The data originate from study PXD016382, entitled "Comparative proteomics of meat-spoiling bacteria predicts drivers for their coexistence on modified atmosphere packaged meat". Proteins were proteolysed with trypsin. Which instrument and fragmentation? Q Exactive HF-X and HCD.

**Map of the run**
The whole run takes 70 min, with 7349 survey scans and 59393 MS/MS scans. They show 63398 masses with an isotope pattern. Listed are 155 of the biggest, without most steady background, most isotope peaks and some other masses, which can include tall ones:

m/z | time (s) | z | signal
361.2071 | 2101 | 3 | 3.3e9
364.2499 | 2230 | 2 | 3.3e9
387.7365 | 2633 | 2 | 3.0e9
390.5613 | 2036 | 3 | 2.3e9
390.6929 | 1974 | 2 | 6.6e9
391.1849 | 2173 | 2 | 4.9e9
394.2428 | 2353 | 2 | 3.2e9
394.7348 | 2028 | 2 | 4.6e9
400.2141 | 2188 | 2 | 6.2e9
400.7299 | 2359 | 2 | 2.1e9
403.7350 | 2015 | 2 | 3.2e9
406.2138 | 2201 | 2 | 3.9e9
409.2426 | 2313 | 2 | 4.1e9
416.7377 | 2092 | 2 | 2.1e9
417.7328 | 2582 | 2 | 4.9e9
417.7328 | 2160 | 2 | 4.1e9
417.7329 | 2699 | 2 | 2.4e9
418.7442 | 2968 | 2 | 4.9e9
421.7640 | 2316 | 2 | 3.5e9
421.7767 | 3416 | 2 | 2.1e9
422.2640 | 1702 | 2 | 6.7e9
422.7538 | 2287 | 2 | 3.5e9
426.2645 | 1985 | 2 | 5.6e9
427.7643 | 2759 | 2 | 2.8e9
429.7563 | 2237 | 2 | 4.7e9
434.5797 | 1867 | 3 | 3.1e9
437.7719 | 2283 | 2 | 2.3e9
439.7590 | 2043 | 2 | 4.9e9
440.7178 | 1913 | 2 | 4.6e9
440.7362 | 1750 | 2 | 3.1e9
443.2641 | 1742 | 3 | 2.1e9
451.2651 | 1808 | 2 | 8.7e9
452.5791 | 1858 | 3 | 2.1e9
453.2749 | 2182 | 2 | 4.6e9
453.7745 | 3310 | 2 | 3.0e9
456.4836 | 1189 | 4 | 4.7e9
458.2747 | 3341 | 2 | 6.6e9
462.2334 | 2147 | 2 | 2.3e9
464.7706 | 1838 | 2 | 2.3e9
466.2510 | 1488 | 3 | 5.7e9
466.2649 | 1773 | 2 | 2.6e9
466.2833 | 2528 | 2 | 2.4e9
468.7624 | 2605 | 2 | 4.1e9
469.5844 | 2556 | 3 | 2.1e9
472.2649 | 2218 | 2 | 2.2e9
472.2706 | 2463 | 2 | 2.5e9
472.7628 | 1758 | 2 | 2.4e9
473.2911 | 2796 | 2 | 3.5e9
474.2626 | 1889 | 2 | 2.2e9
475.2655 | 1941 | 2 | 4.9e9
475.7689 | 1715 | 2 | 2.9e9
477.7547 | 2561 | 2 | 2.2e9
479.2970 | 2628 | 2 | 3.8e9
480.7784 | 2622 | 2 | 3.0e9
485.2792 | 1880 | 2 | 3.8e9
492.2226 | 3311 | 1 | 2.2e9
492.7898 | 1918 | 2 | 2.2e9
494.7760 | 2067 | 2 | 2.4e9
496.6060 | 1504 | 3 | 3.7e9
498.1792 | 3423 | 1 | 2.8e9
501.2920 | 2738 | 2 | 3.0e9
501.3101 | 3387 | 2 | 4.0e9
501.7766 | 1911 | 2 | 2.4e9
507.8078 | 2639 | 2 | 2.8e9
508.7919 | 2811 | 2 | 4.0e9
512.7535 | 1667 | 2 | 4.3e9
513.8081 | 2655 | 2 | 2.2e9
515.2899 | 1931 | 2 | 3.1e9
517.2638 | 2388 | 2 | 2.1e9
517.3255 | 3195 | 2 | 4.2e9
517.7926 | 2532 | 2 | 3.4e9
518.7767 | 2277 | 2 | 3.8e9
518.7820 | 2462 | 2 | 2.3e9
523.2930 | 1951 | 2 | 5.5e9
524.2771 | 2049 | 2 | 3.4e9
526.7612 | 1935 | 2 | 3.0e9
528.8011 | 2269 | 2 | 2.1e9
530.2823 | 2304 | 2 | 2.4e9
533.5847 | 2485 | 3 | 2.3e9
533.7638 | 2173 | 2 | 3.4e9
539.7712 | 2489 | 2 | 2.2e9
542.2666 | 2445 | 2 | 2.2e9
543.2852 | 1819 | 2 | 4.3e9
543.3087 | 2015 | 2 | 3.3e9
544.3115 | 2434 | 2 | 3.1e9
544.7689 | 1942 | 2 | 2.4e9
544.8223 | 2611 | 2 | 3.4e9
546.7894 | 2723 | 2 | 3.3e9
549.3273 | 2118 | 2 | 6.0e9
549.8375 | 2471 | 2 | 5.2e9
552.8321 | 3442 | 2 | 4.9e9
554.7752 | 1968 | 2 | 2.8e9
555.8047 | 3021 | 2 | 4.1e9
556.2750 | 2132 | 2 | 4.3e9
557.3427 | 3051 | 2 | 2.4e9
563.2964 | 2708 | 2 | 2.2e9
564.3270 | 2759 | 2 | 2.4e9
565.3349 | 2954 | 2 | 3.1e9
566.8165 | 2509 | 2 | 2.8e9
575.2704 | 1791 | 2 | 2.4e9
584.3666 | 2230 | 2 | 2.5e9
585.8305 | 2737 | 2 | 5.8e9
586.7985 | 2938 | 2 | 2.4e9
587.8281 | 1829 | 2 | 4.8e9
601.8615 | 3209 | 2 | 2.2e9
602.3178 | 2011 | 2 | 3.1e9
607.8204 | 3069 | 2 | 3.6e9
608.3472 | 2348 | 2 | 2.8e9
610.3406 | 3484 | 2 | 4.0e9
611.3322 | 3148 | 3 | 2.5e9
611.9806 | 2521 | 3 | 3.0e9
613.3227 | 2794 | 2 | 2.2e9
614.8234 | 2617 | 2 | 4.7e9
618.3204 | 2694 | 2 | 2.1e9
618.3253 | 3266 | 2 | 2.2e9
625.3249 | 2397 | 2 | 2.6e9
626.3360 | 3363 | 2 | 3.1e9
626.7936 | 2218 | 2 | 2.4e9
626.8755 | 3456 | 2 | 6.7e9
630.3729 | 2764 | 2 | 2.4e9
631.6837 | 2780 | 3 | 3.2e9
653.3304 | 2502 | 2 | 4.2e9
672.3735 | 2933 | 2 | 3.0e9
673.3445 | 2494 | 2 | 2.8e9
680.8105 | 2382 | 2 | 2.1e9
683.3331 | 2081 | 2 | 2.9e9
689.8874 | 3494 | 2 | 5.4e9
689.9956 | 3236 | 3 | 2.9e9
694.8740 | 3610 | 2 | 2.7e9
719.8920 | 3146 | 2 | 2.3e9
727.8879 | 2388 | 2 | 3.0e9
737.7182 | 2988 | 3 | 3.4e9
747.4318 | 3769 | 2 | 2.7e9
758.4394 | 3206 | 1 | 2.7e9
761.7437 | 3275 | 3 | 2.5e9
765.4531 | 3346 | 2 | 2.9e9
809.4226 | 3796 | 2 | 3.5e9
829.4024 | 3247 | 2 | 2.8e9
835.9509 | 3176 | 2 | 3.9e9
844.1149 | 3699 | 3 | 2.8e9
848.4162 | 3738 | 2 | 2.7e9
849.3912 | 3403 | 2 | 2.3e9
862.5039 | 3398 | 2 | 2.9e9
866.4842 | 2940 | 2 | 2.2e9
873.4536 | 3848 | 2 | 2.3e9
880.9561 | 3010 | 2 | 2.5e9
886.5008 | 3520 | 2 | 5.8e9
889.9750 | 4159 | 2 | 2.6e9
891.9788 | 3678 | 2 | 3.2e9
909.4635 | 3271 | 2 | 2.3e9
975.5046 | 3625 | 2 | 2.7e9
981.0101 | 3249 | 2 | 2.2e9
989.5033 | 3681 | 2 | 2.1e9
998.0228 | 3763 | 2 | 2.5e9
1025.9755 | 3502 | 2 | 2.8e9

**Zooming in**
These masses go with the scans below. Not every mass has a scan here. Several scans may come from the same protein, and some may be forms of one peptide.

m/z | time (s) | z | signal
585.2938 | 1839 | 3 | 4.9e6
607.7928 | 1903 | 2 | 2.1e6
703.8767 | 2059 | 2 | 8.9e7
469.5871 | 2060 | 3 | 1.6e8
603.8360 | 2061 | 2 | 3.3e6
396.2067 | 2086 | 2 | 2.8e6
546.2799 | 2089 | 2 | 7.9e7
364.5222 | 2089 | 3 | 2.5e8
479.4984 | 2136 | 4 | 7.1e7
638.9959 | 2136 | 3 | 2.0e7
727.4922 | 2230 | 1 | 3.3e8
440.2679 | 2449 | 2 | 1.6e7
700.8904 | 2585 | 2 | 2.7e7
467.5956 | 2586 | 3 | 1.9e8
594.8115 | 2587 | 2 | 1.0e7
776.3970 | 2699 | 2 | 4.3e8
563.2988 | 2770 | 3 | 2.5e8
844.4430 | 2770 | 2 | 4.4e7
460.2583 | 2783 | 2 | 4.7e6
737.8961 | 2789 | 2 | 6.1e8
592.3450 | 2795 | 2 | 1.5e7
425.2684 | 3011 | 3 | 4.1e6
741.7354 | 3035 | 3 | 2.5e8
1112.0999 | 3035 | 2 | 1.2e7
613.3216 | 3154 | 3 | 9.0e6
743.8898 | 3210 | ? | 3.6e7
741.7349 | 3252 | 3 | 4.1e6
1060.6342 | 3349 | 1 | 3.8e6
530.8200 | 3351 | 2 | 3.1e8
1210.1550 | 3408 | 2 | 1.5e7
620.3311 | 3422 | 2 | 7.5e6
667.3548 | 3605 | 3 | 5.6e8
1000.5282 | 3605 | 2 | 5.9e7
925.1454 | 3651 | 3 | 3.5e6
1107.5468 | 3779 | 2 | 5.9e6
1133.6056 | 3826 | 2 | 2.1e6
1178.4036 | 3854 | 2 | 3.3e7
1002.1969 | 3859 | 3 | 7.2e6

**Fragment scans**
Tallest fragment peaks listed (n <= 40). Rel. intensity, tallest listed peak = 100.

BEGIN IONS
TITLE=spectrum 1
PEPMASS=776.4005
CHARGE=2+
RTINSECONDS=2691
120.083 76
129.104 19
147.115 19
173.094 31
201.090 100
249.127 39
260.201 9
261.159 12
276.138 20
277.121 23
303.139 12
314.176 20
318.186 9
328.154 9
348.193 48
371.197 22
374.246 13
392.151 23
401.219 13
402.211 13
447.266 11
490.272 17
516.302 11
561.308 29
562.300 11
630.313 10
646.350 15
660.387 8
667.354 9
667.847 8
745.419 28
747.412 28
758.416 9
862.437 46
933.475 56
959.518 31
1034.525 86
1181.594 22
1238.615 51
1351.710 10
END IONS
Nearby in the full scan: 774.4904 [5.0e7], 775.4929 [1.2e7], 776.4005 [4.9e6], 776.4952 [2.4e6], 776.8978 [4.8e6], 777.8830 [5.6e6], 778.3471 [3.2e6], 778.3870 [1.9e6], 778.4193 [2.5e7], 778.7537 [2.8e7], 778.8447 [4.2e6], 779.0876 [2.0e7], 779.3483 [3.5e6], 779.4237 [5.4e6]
Peak assignments:
ion	m/z
y1	147.12
y2	261.16
y3	348.19
y4	447.27
y5	561.31
y7	747.41
y8	862.44
y9	933.48
y10	1034.53
y11	1181.59
y12	1238.62
y13	1351.71
b2	201.09
b3	314.18
b4	371.20
y1-H2O	129.10
y13-H2O²⁺	667.35
y13-NH3²⁺	667.85
a2	173.09
int. FT	249.13
int. LGF	318.19
imm(F)	120.08
Hits:
1) AELGFTADSVNVSNK, 90%

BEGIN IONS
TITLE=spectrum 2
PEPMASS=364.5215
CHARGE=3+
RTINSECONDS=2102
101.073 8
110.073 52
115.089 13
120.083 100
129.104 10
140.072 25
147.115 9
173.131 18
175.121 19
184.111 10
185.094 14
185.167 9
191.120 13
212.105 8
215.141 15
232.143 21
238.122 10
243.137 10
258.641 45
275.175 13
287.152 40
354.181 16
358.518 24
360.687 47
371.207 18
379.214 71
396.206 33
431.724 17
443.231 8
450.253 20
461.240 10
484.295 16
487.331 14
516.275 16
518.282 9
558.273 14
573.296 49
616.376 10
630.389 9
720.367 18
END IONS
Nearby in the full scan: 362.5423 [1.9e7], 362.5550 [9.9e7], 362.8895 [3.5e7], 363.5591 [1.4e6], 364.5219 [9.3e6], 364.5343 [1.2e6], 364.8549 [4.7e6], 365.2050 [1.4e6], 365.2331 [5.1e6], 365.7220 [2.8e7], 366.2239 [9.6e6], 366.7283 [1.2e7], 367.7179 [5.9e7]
Peak assignments:
ion	m/z
y1	175.12
y2	232.14
y3	379.21
y4	516.28
y4²⁺	258.64
y5	573.30
y5²⁺	287.15
y6	720.37
y6²⁺	360.69
y7²⁺	396.21
y8²⁺	431.72
b2-H2O	212.11
b4-H2O	354.18
b6-H2O	558.27
a1	101.07
parent-H2O³⁺	358.52
imm(H)	110.07
imm(F)	120.08
Hits:
1) QTAAFGHFGR, 99%

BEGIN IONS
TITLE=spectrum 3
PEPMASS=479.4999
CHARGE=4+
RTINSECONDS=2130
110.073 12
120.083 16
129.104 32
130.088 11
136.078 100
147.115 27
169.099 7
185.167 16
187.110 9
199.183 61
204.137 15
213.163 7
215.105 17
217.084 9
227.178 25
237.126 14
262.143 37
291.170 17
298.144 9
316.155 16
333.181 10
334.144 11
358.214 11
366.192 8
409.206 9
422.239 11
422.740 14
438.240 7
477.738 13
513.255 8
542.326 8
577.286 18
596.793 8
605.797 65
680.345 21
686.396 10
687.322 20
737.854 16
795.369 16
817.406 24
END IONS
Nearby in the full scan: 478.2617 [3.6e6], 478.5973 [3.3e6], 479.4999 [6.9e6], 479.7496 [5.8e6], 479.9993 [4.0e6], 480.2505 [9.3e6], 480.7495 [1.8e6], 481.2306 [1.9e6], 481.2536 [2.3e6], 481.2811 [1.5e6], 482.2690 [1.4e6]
Peak assignments:
ion	m/z
y1	147.12
y2	204.14
y3	291.17
y4	438.24
y8	680.35
y9	817.41
y9²⁺	409.21
y10²⁺	477.74
y11²⁺	513.26
y13²⁺	577.29
y14²⁺	605.80
y16²⁺	737.85
y17²⁺	795.37
b2	227.18
b5	542.33
y1-H2O	129.10
y1-NH3	130.09
y2-NH3	187.11
y14-H2O²⁺	596.79
a2	199.18
int. IV-CO	185.17
int. IV	213.16
int. VD	215.11
int. DT	217.08
int. VDT-H2O	298.14
int. VDT	316.16
imm(H)	110.07
imm(F)	120.08
imm(Y)	136.08
Hits:
1) IIVDTYGGAAHHGGGAFSGK, 99%

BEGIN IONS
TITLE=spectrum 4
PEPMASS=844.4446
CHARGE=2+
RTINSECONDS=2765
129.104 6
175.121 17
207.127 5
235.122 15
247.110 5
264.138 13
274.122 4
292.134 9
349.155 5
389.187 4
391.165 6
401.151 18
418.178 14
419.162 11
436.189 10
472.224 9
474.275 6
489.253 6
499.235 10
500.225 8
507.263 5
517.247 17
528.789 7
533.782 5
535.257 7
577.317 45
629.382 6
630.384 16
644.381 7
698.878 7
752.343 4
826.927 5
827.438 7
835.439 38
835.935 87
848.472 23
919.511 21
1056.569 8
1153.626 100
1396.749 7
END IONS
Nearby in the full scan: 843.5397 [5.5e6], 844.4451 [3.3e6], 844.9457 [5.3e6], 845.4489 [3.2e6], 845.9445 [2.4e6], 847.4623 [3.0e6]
Peak assignments:
ion	m/z
y1	175.12
y4	474.28
y6	644.38
y8	848.47
y9	919.51
y10	1056.57
y10²⁺	528.79
y11	1153.63
y11²⁺	577.32
y14	1396.75
y14²⁺	698.88
b2	292.13
b3	349.16
b4	436.19
b5	535.26
b2-H2O	274.12
b4-H2O	418.18
b4-NH3	419.16
b5-H2O	517.25
b7-NH3	752.34
a2	264.14
a5	507.26
parent-H2O²⁺	835.44
parent-NH3²⁺	835.94
int. PH-CO	207.13
int. PH	235.12
Hits:
1) QYGSVPHAGFGLGLER, 99%

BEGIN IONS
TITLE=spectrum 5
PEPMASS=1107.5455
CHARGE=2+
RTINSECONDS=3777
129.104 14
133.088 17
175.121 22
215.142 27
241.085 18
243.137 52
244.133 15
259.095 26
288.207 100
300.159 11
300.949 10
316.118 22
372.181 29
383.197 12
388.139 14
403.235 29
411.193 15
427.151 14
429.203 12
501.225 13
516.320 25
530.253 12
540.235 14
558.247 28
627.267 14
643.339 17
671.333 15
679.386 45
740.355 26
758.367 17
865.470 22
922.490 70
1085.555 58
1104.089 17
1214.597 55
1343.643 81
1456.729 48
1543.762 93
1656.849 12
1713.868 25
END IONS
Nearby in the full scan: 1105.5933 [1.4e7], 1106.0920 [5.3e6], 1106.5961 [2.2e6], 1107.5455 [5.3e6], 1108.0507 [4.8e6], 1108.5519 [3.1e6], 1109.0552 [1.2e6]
Peak assignments:
ion	m/z
y1	175.12
y2	288.21
y3	403.24
y4	516.32
y5	679.39
y6	865.47
y7	922.49
y8	1085.56
y9	1214.60
y10	1343.64
y11	1456.73
y12	1543.76
y13	1656.85
y14	1713.87
b2	243.14
b3	372.18
b4	501.23
b5	558.25
b6	671.33
b7	758.37
b5-H2O	540.24
b7-H2O	740.36
a2	215.14
a5	530.25
a6	643.34
int. EE-H2O	241.09
int. EE	259.10
int. EGL	300.16
int. EEG	316.12
int. EEE	388.14
int. EEGL	429.20
Hits:
1) IEEEGLSLEEYGWYLDLR, 99%

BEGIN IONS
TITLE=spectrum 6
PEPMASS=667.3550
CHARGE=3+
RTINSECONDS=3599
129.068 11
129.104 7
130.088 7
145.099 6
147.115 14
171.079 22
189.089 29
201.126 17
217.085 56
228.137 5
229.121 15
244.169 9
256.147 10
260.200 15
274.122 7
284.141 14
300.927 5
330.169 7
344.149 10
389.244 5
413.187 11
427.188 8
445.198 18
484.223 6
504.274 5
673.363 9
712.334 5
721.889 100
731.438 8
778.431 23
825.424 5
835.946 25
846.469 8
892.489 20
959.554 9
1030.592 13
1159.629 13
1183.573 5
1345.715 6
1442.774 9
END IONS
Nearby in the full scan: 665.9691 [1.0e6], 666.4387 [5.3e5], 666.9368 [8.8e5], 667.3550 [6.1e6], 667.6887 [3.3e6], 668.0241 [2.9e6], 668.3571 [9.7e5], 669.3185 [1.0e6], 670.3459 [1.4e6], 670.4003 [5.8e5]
Peak assignments:
ion	m/z
y1	147.12
y2	260.20
y3	389.24
y4	504.27
y6	731.44
y7	846.47
y8	959.55
y9	1030.59
y10	1159.63
y11	1345.72
y11²⁺	673.36
y12	1442.77
y12²⁺	721.89
y13²⁺	778.43
y14²⁺	835.95
y15²⁺	892.49
b2	217.09
b3	330.17
b4	445.20
y1-H2O	129.10
y1-NH3	130.09
b4-H2O	427.19
a2	189.09
int. DI-CO	201.13
int. DI	229.12
int. PW-CO	256.15
int. PW	284.14
int. DID	344.15
int. PWE	413.19
int. PWEA	484.22
int. PWEALD	712.33
Hits:
1) TDIDLPWEALDKVDEIK, 99%

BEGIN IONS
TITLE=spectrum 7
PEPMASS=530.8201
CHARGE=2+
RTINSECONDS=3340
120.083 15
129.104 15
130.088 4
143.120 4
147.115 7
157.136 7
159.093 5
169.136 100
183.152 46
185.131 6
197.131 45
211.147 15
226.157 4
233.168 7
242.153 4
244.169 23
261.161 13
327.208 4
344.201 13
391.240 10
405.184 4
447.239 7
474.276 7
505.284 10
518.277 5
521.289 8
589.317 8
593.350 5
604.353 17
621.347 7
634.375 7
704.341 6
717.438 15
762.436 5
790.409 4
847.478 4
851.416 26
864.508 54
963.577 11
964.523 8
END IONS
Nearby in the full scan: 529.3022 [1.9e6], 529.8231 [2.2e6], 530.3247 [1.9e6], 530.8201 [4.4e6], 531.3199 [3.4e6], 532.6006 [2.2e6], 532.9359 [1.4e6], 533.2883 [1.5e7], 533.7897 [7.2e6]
Peak assignments:
ion	m/z
y1	147.12
y2	244.17
y3	391.24
y4	505.28
y5	604.35
y6	717.44
y7	864.51
y8	963.58
b2	197.13
b3	344.20
y1-H2O	129.10
y1-NH3	130.09
y2-H2O	226.16
y7-NH3	847.48
a2	169.14
int. FI-CO	233.17
int. FI	261.16
int. IVN	327.21
int. FIVN	474.28
imm(F)	120.08
Hits:
1) PVFIVNFPK, 99%

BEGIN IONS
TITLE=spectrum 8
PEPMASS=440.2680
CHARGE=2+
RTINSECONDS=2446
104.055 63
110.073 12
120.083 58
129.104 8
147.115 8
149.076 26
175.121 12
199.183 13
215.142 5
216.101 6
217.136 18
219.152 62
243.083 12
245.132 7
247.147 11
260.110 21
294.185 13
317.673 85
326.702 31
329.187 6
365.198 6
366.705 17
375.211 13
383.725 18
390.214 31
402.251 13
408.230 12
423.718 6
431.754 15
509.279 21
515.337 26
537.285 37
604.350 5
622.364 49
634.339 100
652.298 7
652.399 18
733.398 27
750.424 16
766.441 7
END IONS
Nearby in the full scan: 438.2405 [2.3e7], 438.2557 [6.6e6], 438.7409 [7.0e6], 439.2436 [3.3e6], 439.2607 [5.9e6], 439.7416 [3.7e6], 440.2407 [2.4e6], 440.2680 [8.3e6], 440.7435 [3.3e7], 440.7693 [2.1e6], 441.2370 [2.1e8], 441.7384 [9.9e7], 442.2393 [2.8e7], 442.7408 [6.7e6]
Peak assignments:
ion	m/z
y1	175.12
y3	402.25
y4	515.34
y5	652.40
y5²⁺	326.70
y6	766.44
y6²⁺	383.73
b3	365.20
y6-NH3²⁺	375.21
parent-NH3²⁺	431.75
imm(H)	110.07
Hits:
1) INHLNLR, 95%

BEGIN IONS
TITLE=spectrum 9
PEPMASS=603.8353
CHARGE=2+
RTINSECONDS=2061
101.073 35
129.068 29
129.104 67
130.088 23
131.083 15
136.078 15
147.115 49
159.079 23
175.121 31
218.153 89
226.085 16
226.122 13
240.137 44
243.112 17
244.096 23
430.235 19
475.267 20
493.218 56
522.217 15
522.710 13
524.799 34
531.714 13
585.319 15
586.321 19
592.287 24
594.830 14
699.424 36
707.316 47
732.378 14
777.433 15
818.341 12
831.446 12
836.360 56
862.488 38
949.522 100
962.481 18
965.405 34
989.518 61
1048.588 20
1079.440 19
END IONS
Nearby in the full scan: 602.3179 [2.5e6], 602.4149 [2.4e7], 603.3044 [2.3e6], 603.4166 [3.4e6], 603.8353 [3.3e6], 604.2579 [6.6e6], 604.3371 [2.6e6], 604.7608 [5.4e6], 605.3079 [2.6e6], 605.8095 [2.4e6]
Peak assignments:
ion	m/z
y1	147.12
y2	218.15
y4	430.24
y6	699.42
y7	862.49
y8	949.52
y8²⁺	475.27
y9	1048.59
y9²⁺	524.80
b2	159.08
b7	777.43
b9	989.52
y1-H2O	129.10
y1-NH3	130.09
b3-H2O	240.14
a2	131.08
parent-H2O²⁺	594.83
imm(Y)	136.08
Hits:
1) GTVSYLRPDAK, 99%

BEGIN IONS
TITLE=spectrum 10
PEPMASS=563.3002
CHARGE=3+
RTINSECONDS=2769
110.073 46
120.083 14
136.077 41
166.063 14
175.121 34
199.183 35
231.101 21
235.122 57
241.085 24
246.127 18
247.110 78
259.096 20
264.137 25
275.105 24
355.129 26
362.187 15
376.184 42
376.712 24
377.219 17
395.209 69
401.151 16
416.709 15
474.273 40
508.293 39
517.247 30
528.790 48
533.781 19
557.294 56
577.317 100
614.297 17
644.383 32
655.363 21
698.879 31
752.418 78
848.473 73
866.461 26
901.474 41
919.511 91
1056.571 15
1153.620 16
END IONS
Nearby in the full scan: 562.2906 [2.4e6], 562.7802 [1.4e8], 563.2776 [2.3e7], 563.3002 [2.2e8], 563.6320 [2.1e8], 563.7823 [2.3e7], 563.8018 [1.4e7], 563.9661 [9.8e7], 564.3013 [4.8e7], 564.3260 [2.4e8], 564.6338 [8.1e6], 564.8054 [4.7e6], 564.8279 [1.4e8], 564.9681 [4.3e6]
Same neutral mass as scan 4, at another charge and at about the same time. Recurring here: scan 4's y6, y8, y9, y10, y10²⁺, y11, y11²⁺ and y14²⁺.
Peak assignments:
ion	m/z
y1	175.12
y4	474.27
y6	644.38
y8	848.47
y9	919.51
y10	1056.57
y10²⁺	528.79
y11	1153.62
y11²⁺	577.32
y14²⁺	698.88
b2-NH3	275.11
b5-H2O	517.25
b6-H2O	614.30
b7-H2O²⁺	376.18
a2	264.14
parent-H2O³⁺	557.29
int. PH	235.12
imm(H)	110.07
imm(F)	120.08
imm(Y)	136.08
Hits:
1) QYGSVPHAGFGLGLER, 99%
Probable second peptide in the scan: EENPFLGYR (2+), giving b2 259.10, y3 395.21, y4 508.29, y5 655.36, y6 752.42, y7 866.46

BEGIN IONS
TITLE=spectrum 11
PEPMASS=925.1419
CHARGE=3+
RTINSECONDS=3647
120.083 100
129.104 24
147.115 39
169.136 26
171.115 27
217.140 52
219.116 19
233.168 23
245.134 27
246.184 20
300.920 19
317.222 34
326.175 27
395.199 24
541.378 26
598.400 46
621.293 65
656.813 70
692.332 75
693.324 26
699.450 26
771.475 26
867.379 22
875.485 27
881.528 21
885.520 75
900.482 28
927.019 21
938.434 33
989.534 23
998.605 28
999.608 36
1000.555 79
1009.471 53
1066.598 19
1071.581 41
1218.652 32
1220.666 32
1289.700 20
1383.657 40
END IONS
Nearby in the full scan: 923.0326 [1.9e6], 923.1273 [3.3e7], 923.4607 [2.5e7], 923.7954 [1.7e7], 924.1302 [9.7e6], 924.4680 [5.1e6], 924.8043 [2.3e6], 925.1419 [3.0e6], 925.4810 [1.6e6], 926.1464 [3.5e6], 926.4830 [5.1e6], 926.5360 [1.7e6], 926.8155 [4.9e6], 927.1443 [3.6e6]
Peak assignments: -
Hits: no confident match

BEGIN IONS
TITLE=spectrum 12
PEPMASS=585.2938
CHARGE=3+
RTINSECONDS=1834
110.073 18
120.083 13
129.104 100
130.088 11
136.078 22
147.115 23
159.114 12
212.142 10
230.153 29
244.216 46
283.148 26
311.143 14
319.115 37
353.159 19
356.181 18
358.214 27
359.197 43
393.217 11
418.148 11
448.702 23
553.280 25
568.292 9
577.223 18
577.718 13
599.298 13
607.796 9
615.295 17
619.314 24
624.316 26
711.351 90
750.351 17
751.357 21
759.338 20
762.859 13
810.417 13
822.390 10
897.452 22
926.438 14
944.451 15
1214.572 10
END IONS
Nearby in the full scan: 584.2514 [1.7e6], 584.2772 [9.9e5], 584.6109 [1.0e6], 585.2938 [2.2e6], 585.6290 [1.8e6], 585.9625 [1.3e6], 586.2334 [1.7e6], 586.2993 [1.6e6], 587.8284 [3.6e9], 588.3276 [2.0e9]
Peak assignments:
ion	m/z
y1	147.12
y3	359.20
y5	553.28
y6	624.32
y7	711.35
y7²⁺	356.18
y8	810.42
y9	897.45
y12	1214.57
y12²⁺	607.80
y14²⁺	762.86
b2	230.15
b3	393.22
b8	944.45
y1-H2O	129.10
y1-NH3	130.09
b2-H2O	212.14
b8-H2O	926.44
int. YF-CO	283.15
int. YF	311.14
int. SAGH	353.16
imm(H)	110.07
imm(F)	120.08
imm(Y)	136.08
Hits:
1) TKYFTSESVSAGHPDK, 99%

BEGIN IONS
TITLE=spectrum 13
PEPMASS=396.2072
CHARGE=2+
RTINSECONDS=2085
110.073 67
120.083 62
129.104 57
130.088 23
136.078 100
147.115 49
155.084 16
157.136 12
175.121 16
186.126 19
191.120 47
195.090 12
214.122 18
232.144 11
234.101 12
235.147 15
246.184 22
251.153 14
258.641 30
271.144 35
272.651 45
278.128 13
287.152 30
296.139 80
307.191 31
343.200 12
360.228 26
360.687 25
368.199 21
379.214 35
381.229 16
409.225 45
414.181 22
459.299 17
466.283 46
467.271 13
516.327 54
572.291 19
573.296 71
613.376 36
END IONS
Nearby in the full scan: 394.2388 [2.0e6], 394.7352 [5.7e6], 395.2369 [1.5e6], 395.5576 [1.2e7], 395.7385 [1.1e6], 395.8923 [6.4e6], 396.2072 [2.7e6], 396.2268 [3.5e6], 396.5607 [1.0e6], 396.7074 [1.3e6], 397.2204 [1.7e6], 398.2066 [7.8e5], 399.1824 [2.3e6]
Compared with scan 2, this peptide measures about 300.14 Da lighter. Shared peaks include that scan's y1, y2, y3, y4²⁺, y5, y5²⁺ and y6²⁺.
Peak assignments:
ion	m/z
y1	175.12
y2	232.14
y3	379.21
y4²⁺	258.64
y5	573.30
y5²⁺	287.15
y6²⁺	360.69
a2	191.12
imm(H)	110.07
imm(F)	120.08
Hits:
1) AFGHFGR, 99%

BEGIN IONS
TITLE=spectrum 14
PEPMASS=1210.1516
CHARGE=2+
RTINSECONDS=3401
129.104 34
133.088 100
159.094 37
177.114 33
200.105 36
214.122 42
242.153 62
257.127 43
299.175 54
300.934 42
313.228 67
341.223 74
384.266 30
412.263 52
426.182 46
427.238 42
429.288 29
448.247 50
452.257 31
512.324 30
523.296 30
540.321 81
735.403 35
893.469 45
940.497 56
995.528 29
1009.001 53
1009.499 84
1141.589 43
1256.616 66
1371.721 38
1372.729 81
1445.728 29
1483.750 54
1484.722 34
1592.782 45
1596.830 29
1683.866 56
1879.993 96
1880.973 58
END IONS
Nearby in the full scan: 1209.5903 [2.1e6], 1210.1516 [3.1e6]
Peak assignments:
ion	m/z
y4	448.25
y7	735.40
y9	893.47
y11	1141.59
y12	1256.62
y14	1483.75
y15	1596.83
y16	1683.87
y18	1879.99
y18²⁺	940.50
b3	242.15
b4	341.22
b5	412.26
b6	540.32
y1-H2O	129.10
y19-H2O²⁺	995.53
b6-NH3	523.30
a4	313.23
a5	384.27
a6	512.32
int. AQ	200.11
int. VAQ	299.18
Hits:
1) AIGVAQPVSLNIDTFGTSTVAETK, 99%

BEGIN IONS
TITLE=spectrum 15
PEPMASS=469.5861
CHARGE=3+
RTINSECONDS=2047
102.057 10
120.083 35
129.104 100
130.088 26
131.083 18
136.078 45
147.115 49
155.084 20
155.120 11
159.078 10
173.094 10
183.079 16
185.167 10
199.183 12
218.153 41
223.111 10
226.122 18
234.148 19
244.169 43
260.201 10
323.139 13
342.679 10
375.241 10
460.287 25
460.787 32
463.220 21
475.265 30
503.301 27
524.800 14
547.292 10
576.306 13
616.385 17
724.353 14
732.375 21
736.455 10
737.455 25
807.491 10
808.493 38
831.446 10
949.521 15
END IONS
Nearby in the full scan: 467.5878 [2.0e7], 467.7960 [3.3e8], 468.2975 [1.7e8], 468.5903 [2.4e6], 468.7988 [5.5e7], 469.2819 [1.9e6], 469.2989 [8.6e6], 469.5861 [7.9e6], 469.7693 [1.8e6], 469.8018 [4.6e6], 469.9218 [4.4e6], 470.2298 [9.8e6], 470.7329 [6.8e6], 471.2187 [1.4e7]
Relative to scan 9, this peptide measures about 200.08 Da heavier. The two peak together, so the shorter may have broken off the longer in the ion source. Shared peaks include scan 9's y1, y2, y8, y8²⁺ and y9²⁺.
Peak assignments:
ion	m/z
y1	147.12
y2	218.15
y8	949.52
y8²⁺	475.27
y9²⁺	524.80
y1-H2O	129.10
y1-NH3	130.09
b2-H2O	183.08
a1	102.06
a2	173.09
imm(Y)	136.08
Hits:
1) EAGTVSYLRPDAK, 90%

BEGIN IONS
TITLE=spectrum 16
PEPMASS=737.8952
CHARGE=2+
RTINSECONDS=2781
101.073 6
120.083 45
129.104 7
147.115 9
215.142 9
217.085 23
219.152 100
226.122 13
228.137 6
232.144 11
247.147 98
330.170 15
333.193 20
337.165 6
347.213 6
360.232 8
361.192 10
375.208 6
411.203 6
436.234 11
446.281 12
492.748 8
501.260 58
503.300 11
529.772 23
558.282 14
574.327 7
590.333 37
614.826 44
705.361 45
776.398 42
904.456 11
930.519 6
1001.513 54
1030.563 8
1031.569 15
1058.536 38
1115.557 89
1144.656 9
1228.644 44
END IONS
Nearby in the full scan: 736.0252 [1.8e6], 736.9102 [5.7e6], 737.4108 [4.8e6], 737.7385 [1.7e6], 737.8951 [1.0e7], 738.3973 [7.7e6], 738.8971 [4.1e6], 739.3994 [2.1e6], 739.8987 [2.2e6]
Peak assignments:
ion	m/z
y2	232.14
y3	333.19
y4	446.28
y5	503.30
y6	590.33
y7	705.36
y8	776.40
y9	904.46
y10	1001.51
y10²⁺	501.26
y11	1058.54
y11²⁺	529.77
y12	1115.56
y12²⁺	558.28
y13	1228.64
y13²⁺	614.83
b2	247.15
b3	360.23
y10-NH3²⁺	492.75
a2	219.15
int. LT	215.14
int. PQ	226.12
int. LGG	228.14
imm(Q)	101.07
imm(F)	120.08
Hits:
1) FVLGGPQADSGLTGR, 99%

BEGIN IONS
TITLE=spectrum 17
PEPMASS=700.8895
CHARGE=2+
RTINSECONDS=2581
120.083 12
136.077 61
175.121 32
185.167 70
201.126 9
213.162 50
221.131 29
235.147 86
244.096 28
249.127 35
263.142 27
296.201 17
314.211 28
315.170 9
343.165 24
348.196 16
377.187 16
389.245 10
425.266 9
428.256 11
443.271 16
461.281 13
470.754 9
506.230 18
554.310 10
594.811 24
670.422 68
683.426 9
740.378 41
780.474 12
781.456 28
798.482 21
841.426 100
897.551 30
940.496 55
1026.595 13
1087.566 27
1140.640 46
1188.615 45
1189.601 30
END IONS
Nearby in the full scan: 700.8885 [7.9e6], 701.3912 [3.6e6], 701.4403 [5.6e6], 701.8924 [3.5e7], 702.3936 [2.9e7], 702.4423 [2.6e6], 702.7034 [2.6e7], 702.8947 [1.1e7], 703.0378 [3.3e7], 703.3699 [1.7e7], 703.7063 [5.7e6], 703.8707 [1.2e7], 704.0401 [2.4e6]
Peak assignments:
ion	m/z
y1	175.12
y3	425.27
y4	554.31
y6	740.38
y7	841.43
y8	940.50
y8²⁺	470.75
y9	1087.57
y10	1188.62
y10²⁺	594.81
b2	213.16
b3	314.21
b4	461.28
b3-H2O	296.20
b4-H2O	443.27
a2	185.17
int. VT	201.13
int. TF-CO	221.13
int. TF	249.13
int. VTF	348.20
imm(F)	120.08
Hits:
1) LVTFVTGEEHIR, 99%

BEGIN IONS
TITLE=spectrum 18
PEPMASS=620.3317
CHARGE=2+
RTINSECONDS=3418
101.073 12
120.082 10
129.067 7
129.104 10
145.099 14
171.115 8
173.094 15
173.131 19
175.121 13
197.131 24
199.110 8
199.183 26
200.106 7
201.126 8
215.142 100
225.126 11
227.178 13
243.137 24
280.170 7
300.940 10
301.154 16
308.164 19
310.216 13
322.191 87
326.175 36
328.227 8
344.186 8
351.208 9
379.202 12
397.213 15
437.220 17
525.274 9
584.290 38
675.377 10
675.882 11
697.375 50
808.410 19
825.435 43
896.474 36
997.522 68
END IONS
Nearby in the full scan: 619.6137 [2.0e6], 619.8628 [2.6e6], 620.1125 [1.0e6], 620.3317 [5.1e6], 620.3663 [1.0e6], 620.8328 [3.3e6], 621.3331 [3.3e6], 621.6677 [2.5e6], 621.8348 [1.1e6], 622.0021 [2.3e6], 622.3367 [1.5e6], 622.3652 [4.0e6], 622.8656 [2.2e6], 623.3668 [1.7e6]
Peak assignments:
ion	m/z
y1	175.12
y2	322.19
y3	437.22
y4	584.29
y5	697.38
y6	825.44
y7	896.47
y8	997.52
b2	243.14
b3	344.19
y6-NH3	808.41
b2-H2O	225.13
b3-H2O	326.18
b4-H2O	397.21
b5-H2O	525.27
a2	215.14
int. TA-CO	145.10
int. TA	173.09
int. AQ	200.11
int. TAQ	301.15
imm(Q)	101.07
imm(F)	120.08
Hits:
1) EITAQLFDFR, 99%

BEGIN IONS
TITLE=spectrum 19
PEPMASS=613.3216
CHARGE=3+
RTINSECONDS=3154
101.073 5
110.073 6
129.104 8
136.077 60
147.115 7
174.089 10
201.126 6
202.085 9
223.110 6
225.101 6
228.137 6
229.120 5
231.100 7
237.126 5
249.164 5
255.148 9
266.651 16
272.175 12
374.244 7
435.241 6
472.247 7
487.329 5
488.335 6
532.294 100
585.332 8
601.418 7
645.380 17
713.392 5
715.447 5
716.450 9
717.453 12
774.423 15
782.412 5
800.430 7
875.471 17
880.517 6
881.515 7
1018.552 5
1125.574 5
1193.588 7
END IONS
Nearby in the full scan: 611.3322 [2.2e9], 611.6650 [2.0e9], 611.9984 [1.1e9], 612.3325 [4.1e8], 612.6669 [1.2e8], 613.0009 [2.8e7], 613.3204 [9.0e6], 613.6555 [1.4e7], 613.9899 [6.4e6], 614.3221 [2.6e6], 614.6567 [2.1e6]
Peak assignments:
ion	m/z
y2	272.18
y3	435.24
y4	532.29
y4²⁺	266.65
y5	645.38
y6	774.42
y7	875.47
y9	1125.57
b4	472.25
b5	585.33
b6	713.39
b7	800.43
b10	1193.59
y2-NH3	255.15
b7-H2O	782.41
int. DL-CO	201.13
int. DL	229.12
int. TE	231.10
imm(Q)	101.07
imm(Y)	136.08
Hits:
1) DKDLLQSYTELPYPR, 99%

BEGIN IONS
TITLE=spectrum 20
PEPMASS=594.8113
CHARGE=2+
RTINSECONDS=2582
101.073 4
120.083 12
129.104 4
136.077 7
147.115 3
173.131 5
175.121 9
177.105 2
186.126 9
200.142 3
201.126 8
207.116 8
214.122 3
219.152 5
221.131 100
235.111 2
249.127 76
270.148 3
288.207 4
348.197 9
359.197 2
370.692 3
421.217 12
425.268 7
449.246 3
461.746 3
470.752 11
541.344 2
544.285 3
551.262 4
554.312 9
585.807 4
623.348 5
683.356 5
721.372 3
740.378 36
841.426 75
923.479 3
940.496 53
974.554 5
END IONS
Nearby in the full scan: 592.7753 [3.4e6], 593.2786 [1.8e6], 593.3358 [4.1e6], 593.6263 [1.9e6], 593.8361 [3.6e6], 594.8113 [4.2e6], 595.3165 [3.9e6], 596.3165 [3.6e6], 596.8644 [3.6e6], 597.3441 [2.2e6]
Compared with scan 17, the neutral mass is about 212.16 Da lighter. The two peak together, so the shorter may have broken off the longer in the ion source. Recurring here: scan 17's y1, y3, y4, y6, y7, y8 and y8²⁺. Shifted by that mass: scan 17's b4 to 249.13 (b2 here).
Peak assignments:
ion	m/z
y1	175.12
y2	288.21
y3	425.27
y4	554.31
y5	683.36
y6	740.38
y6²⁺	370.69
y7	841.43
y7²⁺	421.22
y8	940.50
y8²⁺	470.75
y9²⁺	544.29
b2	249.13
b3	348.20
b4	449.25
y8-H2O²⁺	461.75
a2	221.13
parent-H2O²⁺	585.81
int. VT-CO	173.13
int. VT	201.13
imm(F)	120.08
Hits:
1) TFVTGEEHIR, 99%

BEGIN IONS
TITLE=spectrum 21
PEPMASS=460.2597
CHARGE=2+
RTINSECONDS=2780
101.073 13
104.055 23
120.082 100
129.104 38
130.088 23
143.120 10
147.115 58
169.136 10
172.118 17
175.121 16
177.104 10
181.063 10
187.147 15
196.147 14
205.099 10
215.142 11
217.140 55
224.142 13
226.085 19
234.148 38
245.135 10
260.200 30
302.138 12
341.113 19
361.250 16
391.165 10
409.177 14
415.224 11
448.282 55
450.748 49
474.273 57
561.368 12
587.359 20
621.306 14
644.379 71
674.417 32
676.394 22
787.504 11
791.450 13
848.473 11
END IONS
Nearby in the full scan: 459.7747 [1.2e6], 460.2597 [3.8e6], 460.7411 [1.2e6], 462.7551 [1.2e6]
Compared with scan 4, this peptide measures about 768.37 Da lighter. The peaks in common include that scan's y1, y4, y6 and y8.
Peak assignments:
ion	m/z
y1	175.12
y4	474.27
y5	587.36
y6	644.38
y7	791.45
y8	848.47
a2	101.07
imm(F)	120.08
Hits:
1) AGFGLGLER, 99%

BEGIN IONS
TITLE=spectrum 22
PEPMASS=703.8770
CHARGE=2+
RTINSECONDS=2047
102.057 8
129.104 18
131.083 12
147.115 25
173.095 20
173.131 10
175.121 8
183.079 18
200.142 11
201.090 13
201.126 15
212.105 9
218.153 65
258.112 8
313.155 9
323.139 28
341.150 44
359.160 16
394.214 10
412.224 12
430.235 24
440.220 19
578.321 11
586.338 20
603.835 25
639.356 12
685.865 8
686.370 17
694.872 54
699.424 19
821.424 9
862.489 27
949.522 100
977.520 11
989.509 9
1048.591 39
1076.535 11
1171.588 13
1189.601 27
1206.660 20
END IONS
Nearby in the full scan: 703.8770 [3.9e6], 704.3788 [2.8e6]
The same neutral mass as scan 15, in a different charge state and at about the same time. Shared peaks include that scan's y1, y2 and y8.
Peak assignments:
ion	m/z
y1	147.12
y2	218.15
y4	430.24
y5	586.34
y6	699.42
y7	862.49
y8	949.52
y9	1048.59
y11	1206.66
y11²⁺	603.84
y12²⁺	639.36
b2	201.09
b3	258.11
b4	359.16
b9	977.52
b11	1189.60
y1-H2O	129.10
y2-H2O	200.14
y2-NH3	201.13
y4-H2O	412.22
b2-H2O	183.08
b4-H2O	341.15
b5-H2O	440.22
b11-H2O	1171.59
a1	102.06
a2	173.10
parent-H2O²⁺	694.87
Hits:
1) EAGTVSYLRPDAK, 99%

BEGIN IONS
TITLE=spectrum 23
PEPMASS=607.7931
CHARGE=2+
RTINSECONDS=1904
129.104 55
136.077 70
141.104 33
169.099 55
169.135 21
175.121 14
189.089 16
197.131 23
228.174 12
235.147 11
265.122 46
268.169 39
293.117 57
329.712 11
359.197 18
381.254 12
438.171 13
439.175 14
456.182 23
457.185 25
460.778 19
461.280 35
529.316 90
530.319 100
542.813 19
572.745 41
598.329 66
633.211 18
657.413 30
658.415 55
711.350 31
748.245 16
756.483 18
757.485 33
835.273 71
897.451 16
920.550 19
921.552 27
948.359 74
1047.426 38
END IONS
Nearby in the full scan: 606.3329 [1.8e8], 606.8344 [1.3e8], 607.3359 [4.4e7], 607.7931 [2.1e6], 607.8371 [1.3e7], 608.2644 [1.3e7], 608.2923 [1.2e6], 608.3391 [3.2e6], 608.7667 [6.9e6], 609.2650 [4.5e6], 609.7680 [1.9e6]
Peak assignments:
ion	m/z
y3	359.20
y7	711.35
y9	897.45
b2	189.09
y1-H2O	129.10
Hits:
1) TSESVSAGHPDK, 50%
2) something else, 50%

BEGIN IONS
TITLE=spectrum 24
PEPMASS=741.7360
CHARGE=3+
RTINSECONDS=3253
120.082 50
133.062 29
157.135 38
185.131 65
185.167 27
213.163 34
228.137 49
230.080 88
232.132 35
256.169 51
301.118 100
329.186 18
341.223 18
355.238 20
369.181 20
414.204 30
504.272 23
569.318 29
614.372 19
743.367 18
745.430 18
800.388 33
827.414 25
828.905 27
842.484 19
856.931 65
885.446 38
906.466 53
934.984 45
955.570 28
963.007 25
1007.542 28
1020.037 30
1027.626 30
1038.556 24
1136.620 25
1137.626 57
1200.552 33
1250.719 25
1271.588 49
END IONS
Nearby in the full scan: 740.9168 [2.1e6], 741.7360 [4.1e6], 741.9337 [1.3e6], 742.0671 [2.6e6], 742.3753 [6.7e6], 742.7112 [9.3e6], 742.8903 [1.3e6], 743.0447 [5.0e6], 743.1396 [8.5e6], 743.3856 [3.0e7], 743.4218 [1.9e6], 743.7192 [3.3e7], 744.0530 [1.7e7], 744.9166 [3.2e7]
Peak assignments:
ion	m/z
y6	745.43
y14²⁺	828.91
y15²⁺	885.45
y16²⁺	934.98
y18²⁺	1020.04
b2	185.13
b3	256.17
b4	355.24
a2	157.14
int. AAVV	341.22
Hits:
1) IAAVVLSTQHDEDVTLDQLR, 90%

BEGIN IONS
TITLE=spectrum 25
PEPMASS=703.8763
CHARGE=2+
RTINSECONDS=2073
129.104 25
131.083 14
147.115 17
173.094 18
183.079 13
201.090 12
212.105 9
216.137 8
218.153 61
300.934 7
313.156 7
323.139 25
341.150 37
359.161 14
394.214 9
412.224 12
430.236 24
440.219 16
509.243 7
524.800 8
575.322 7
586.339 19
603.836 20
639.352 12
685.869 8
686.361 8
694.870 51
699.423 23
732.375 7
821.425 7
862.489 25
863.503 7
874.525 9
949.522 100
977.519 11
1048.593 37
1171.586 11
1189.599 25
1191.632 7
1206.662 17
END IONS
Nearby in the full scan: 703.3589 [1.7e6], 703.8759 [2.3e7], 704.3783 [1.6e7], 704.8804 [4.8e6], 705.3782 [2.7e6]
Same precursor as scan 22 and at about the same time. Shared peaks include scan 22's y5, y6, y7, y8, y9, y11, y11²⁺ and y12²⁺.
Peak assignments:
ion	m/z
y1	147.12
y2	218.15
y4	430.24
y5	586.34
y6	699.42
y7	862.49
y8	949.52
y9	1048.59
y9²⁺	524.80
y10²⁺	575.32
y11	1206.66
y11²⁺	603.84
y12²⁺	639.35
b2	201.09
b4	359.16
b9	977.52
b11	1189.60
y1-H2O	129.10
y4-H2O	412.22
b2-H2O	183.08
b4-H2O	341.15
b5-H2O	440.22
b11-H2O	1171.59
a2	173.09
parent-H2O²⁺	694.87
Hits:
1) EAGTVSYLRPDAK, 99%

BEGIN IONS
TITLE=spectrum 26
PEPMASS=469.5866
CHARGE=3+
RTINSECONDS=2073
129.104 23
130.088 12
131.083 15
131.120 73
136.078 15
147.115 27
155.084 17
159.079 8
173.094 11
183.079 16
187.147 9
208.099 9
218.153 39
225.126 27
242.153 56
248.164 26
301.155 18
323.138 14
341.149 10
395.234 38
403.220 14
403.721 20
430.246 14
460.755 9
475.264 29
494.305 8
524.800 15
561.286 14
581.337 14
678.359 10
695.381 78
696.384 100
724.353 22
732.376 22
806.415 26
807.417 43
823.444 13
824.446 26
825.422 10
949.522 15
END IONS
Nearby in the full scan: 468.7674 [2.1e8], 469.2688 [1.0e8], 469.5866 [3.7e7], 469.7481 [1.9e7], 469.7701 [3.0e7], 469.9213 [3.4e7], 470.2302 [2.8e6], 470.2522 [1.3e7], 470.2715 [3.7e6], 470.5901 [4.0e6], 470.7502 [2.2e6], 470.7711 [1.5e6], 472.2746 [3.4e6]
Same neutral mass as scan 25, in a different charge state and at about the same time. Recurring here: that scan's y1, y2, y8 and y9²⁺.
Peak assignments:
ion	m/z
y1	147.12
y2	218.15
y8	949.52
y8²⁺	475.26
y9²⁺	524.80
y1-H2O	129.10
y1-NH3	130.09
b2-H2O	183.08
b4-H2O	341.15
a2	173.09
imm(Y)	136.08
Hits:
1) EAGTVSYLRPDAK, 90%

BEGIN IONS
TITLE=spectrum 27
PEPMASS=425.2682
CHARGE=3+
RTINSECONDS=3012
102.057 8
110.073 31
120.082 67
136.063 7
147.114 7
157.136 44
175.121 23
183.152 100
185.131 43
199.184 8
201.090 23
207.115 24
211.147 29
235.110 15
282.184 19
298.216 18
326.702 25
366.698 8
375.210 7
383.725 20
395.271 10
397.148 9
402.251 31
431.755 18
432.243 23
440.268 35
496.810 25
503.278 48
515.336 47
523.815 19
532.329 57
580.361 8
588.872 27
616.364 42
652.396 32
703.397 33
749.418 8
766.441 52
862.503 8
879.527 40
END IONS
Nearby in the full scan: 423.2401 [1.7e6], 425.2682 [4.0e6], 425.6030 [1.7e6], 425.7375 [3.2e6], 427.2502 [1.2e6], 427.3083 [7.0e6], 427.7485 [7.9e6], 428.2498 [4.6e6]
Compared with scan 8, the neutral mass is about 394.26 Da heavier. The peaks in common include scan 8's y1, y3, y4, y5, y5²⁺, y6 and y6²⁺.
Peak assignments:
ion	m/z
y1	175.12
y3	402.25
y4	515.34
y5	652.40
y5²⁺	326.70
y6	766.44
y6²⁺	383.73
y7	879.53
y7²⁺	440.27
y8²⁺	496.81
y9²⁺	532.33
y10²⁺	588.87
b2	211.15
b3	282.18
b4	395.27
y6-NH3	749.42
y6-NH3²⁺	375.21
y7-NH3	862.50
y7-NH3²⁺	431.76
y9-NH3²⁺	523.82
y10-NH3²⁺	580.36
a2	183.15
int. LA-CO	157.14
int. LA	185.13
int. LAI	298.22
imm(H)	110.07
Hits:
1) PLAIINHLNLR, 99%

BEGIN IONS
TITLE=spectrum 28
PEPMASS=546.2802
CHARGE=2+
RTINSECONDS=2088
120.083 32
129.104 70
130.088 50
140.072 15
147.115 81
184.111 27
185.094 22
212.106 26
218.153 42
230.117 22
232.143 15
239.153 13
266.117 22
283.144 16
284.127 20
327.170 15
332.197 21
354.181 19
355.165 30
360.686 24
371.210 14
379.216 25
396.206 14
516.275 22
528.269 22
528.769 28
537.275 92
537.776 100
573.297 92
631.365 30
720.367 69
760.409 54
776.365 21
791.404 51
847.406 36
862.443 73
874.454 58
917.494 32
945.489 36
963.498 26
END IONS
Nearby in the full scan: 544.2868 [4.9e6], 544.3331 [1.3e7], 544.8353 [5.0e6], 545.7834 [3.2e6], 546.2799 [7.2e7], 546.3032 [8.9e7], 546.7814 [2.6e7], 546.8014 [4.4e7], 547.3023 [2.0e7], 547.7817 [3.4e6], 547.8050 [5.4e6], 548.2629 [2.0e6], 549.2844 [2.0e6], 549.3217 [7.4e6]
Same neutral mass as scan 2, in a different charge state and at about the same time. Recurring here: that scan's y2, y3, y4, y5, y6, y6²⁺ and y7²⁺.
Peak assignments:
ion	m/z
y2	232.14
y3	379.22
y4	516.28
y5	573.30
y6	720.37
y6²⁺	360.69
y7	791.40
y7²⁺	396.21
y8	862.44
y9	963.50
b2	230.12
y9-H2O	945.49
b2-H2O	212.11
b3-H2O	283.14
b3-NH3	284.13
b4-H2O	354.18
b4-NH3	355.17
parent-H2O²⁺	537.28
imm(F)	120.08
parent-H2O²⁺ isotope	537.78
Hits:
1) QTAAFGHFGR, 99%

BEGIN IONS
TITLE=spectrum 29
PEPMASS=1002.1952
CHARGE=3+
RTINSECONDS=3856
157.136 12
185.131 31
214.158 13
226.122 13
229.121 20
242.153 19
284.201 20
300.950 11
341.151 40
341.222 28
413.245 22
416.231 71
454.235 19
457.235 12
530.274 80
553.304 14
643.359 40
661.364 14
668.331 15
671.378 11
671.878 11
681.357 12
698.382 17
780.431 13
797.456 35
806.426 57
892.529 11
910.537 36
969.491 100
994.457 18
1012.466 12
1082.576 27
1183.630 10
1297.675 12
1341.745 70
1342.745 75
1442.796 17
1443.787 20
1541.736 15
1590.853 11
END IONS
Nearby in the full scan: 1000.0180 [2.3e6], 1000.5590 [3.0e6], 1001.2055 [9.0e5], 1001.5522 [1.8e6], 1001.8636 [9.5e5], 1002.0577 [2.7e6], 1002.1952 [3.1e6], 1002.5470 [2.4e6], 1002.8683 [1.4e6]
Peak assignments:
ion	m/z
y4	416.23
y5	530.27
y6	643.36
y7	806.43
y8	969.49
y9	1082.58
y10	1183.63
y11	1297.68
y13	1541.74
b2	242.15
b3	341.22
b6	698.38
b7	797.46
b8	910.54
b6-NH3	681.36
b7-NH3	780.43
b8-H2O	892.53
a2	214.16
int. PQ	226.12
int. ID	229.12
int. PQD	341.15
int. LPQD	454.24
int. VIDE	457.24
int. PQDLV	553.30
int. PQDLVD	668.33
Hits:
1) QLVIDEVLPQDLVDENTIYYINPSGR picked at isotope +1, 98%

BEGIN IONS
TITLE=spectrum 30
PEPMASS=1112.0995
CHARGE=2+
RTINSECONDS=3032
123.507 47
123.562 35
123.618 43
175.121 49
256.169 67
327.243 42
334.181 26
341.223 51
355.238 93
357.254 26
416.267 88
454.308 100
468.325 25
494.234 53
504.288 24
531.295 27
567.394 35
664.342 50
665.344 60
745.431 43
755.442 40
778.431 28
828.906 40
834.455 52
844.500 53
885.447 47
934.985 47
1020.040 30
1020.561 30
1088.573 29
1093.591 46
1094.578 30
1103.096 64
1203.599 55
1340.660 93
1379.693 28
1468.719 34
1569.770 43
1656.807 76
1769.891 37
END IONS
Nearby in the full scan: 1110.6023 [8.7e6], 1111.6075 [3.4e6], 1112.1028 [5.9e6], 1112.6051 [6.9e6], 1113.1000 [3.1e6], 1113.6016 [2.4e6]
Same neutral mass as scan 24, in a different charge state, but 4 min earlier. The peaks in common include that scan's b3, b4, y6, y14²⁺, y15²⁺, y16²⁺ and y18²⁺.
Peak assignments:
ion	m/z
y1	175.12
y3	416.27
y4	531.30
y6	745.43
y7	844.50
y9	1088.57
y10	1203.60
y11	1340.66
y12	1468.72
y13	1569.77
y14	1656.81
y14²⁺	828.91
y15	1769.89
y15²⁺	885.45
y16²⁺	934.99
y18²⁺	1020.04
b3	256.17
b4	355.24
b5	454.31
b6	567.39
b13	1379.69
a4	327.24
parent-H2O²⁺	1103.10
int. AAVV	341.22
Hits:
1) IAAVVLSTQHDEDVTLDQLR, 99%

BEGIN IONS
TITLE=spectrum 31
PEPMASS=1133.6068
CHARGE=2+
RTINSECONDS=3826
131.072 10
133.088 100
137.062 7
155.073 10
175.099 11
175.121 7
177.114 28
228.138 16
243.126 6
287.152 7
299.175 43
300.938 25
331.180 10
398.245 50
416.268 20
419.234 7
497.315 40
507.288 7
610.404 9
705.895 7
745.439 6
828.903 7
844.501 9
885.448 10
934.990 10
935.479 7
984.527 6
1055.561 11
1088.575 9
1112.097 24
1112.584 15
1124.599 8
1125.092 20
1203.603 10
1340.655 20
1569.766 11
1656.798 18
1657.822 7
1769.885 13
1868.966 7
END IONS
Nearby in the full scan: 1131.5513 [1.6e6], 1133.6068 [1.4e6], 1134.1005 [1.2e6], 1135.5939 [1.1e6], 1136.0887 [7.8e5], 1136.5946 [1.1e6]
Compared with scan 24, the neutral mass is about 43.01 Da heavier. The peaks in common include that scan's y6, y14²⁺, y15²⁺ and y16²⁺. Shifted by that mass: scan 24's b2 to 228.14, b3 to 299.18, b4 to 398.25.
Peak assignments:
ion	m/z
y1	175.12
y3	416.27
y6	745.44
y7	844.50
y9	1088.58
y10	1203.60
y11	1340.66
y13	1569.77
y14	1656.80
y14²⁺	828.90
y15	1769.89
y15²⁺	885.45
y16	1868.97
y16²⁺	934.99
y17²⁺	984.53
y19²⁺	1055.56
b2	228.14
b3	299.18
b4	398.25
b5	497.32
b6	610.40
parent-H2O²⁺	1124.60
parent-NH3²⁺	1125.09
Hits:
1) [+43.0058]-IAAVVLSTQHDEDVTLDQLR, 90%

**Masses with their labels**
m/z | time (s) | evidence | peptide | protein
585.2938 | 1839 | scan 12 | TKYFTSESVSAGHPDK | metK
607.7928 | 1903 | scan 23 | TSESVSAGHPDK (only a guess) | metK, if the peptide is right
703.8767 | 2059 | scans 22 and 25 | EAGTVSYLRPDAK | metK
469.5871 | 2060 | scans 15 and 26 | EAGTVSYLRPDAK | metK
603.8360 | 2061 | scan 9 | GTVSYLRPDAK | metK
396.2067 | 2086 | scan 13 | AFGHFGR | metK
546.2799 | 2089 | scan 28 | QTAAFGHFGR | metK
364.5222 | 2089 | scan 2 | QTAAFGHFGR | metK
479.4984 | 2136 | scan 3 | IIVDTYGGAAHHGGGAFSGK | metK
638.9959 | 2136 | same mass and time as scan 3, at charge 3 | IIVDTYGGAAHHGGGAFSGK | metK
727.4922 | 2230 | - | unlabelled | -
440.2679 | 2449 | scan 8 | INHLNLR | metK
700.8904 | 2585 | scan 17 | LVTFVTGEEHIR | asnS
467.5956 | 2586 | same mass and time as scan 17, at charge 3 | LVTFVTGEEHIR | asnS
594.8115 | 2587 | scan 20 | TFVTGEEHIR | asnS
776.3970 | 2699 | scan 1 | AELGFTADSVNVSNK | metK
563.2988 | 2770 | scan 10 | QYGSVPHAGFGLGLER | asnS
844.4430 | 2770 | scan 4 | QYGSVPHAGFGLGLER | asnS
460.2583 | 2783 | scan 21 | AGFGLGLER | asnS
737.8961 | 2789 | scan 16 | FVLGGPQADSGLTGR | metK
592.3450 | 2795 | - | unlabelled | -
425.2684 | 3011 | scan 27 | PLAIINHLNLR | metK
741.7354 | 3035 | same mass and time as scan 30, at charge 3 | IAAVVLSTQHDEDVTLDQLR | metK
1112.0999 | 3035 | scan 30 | IAAVVLSTQHDEDVTLDQLR | metK
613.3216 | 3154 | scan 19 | DKDLLQSYTELPYPR | asnS
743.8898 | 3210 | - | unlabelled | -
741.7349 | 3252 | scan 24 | IAAVVLSTQHDEDVTLDQLR | metK
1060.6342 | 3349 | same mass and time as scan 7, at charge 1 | PVFIVNFPK | asnS
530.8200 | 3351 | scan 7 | PVFIVNFPK | asnS
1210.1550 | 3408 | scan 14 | AIGVAQPVSLNIDTFGTSTVAETK | metK
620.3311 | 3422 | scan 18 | EITAQLFDFR | metK
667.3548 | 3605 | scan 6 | TDIDLPWEALDKVDEIK | metK
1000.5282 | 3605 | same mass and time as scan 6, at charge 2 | TDIDLPWEALDKVDEIK | metK
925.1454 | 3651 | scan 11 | unlabelled | -
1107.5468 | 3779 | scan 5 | IEEEGLSLEEYGWYLDLR | asnS
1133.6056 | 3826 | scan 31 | [+43.0058]-IAAVVLSTQHDEDVTLDQLR | metK
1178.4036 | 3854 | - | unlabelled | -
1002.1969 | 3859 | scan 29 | QLVIDEVLPQDLVDENTIYYINPSGR picked at isotope +1 | metK

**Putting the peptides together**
- Scans 1, 2, 3, 6, 8, 9, 12, 13, 14, 15, 16, 18, 22, 24, 25, 26, 27, 28, 29, 30 and 31: 15 peptides of S-adenosylmethionine synthase (metK, A0A9Q3XTL1). These scans cover residues 2-17, 80-94, 155-167, 183-202, 207-247, 249-268, 304-327, 330-350 and 356-382 of its 385 residues. Scan 23 may belong here too.
- Scans 4, 5, 7, 10, 17, 19, 20 and 21: 7 peptides of Asparagine--tRNA ligase (asnS, A0A9Q3SYT0). These scans cover residues 268-282, 320-328 and 376-421 of its 435 residues.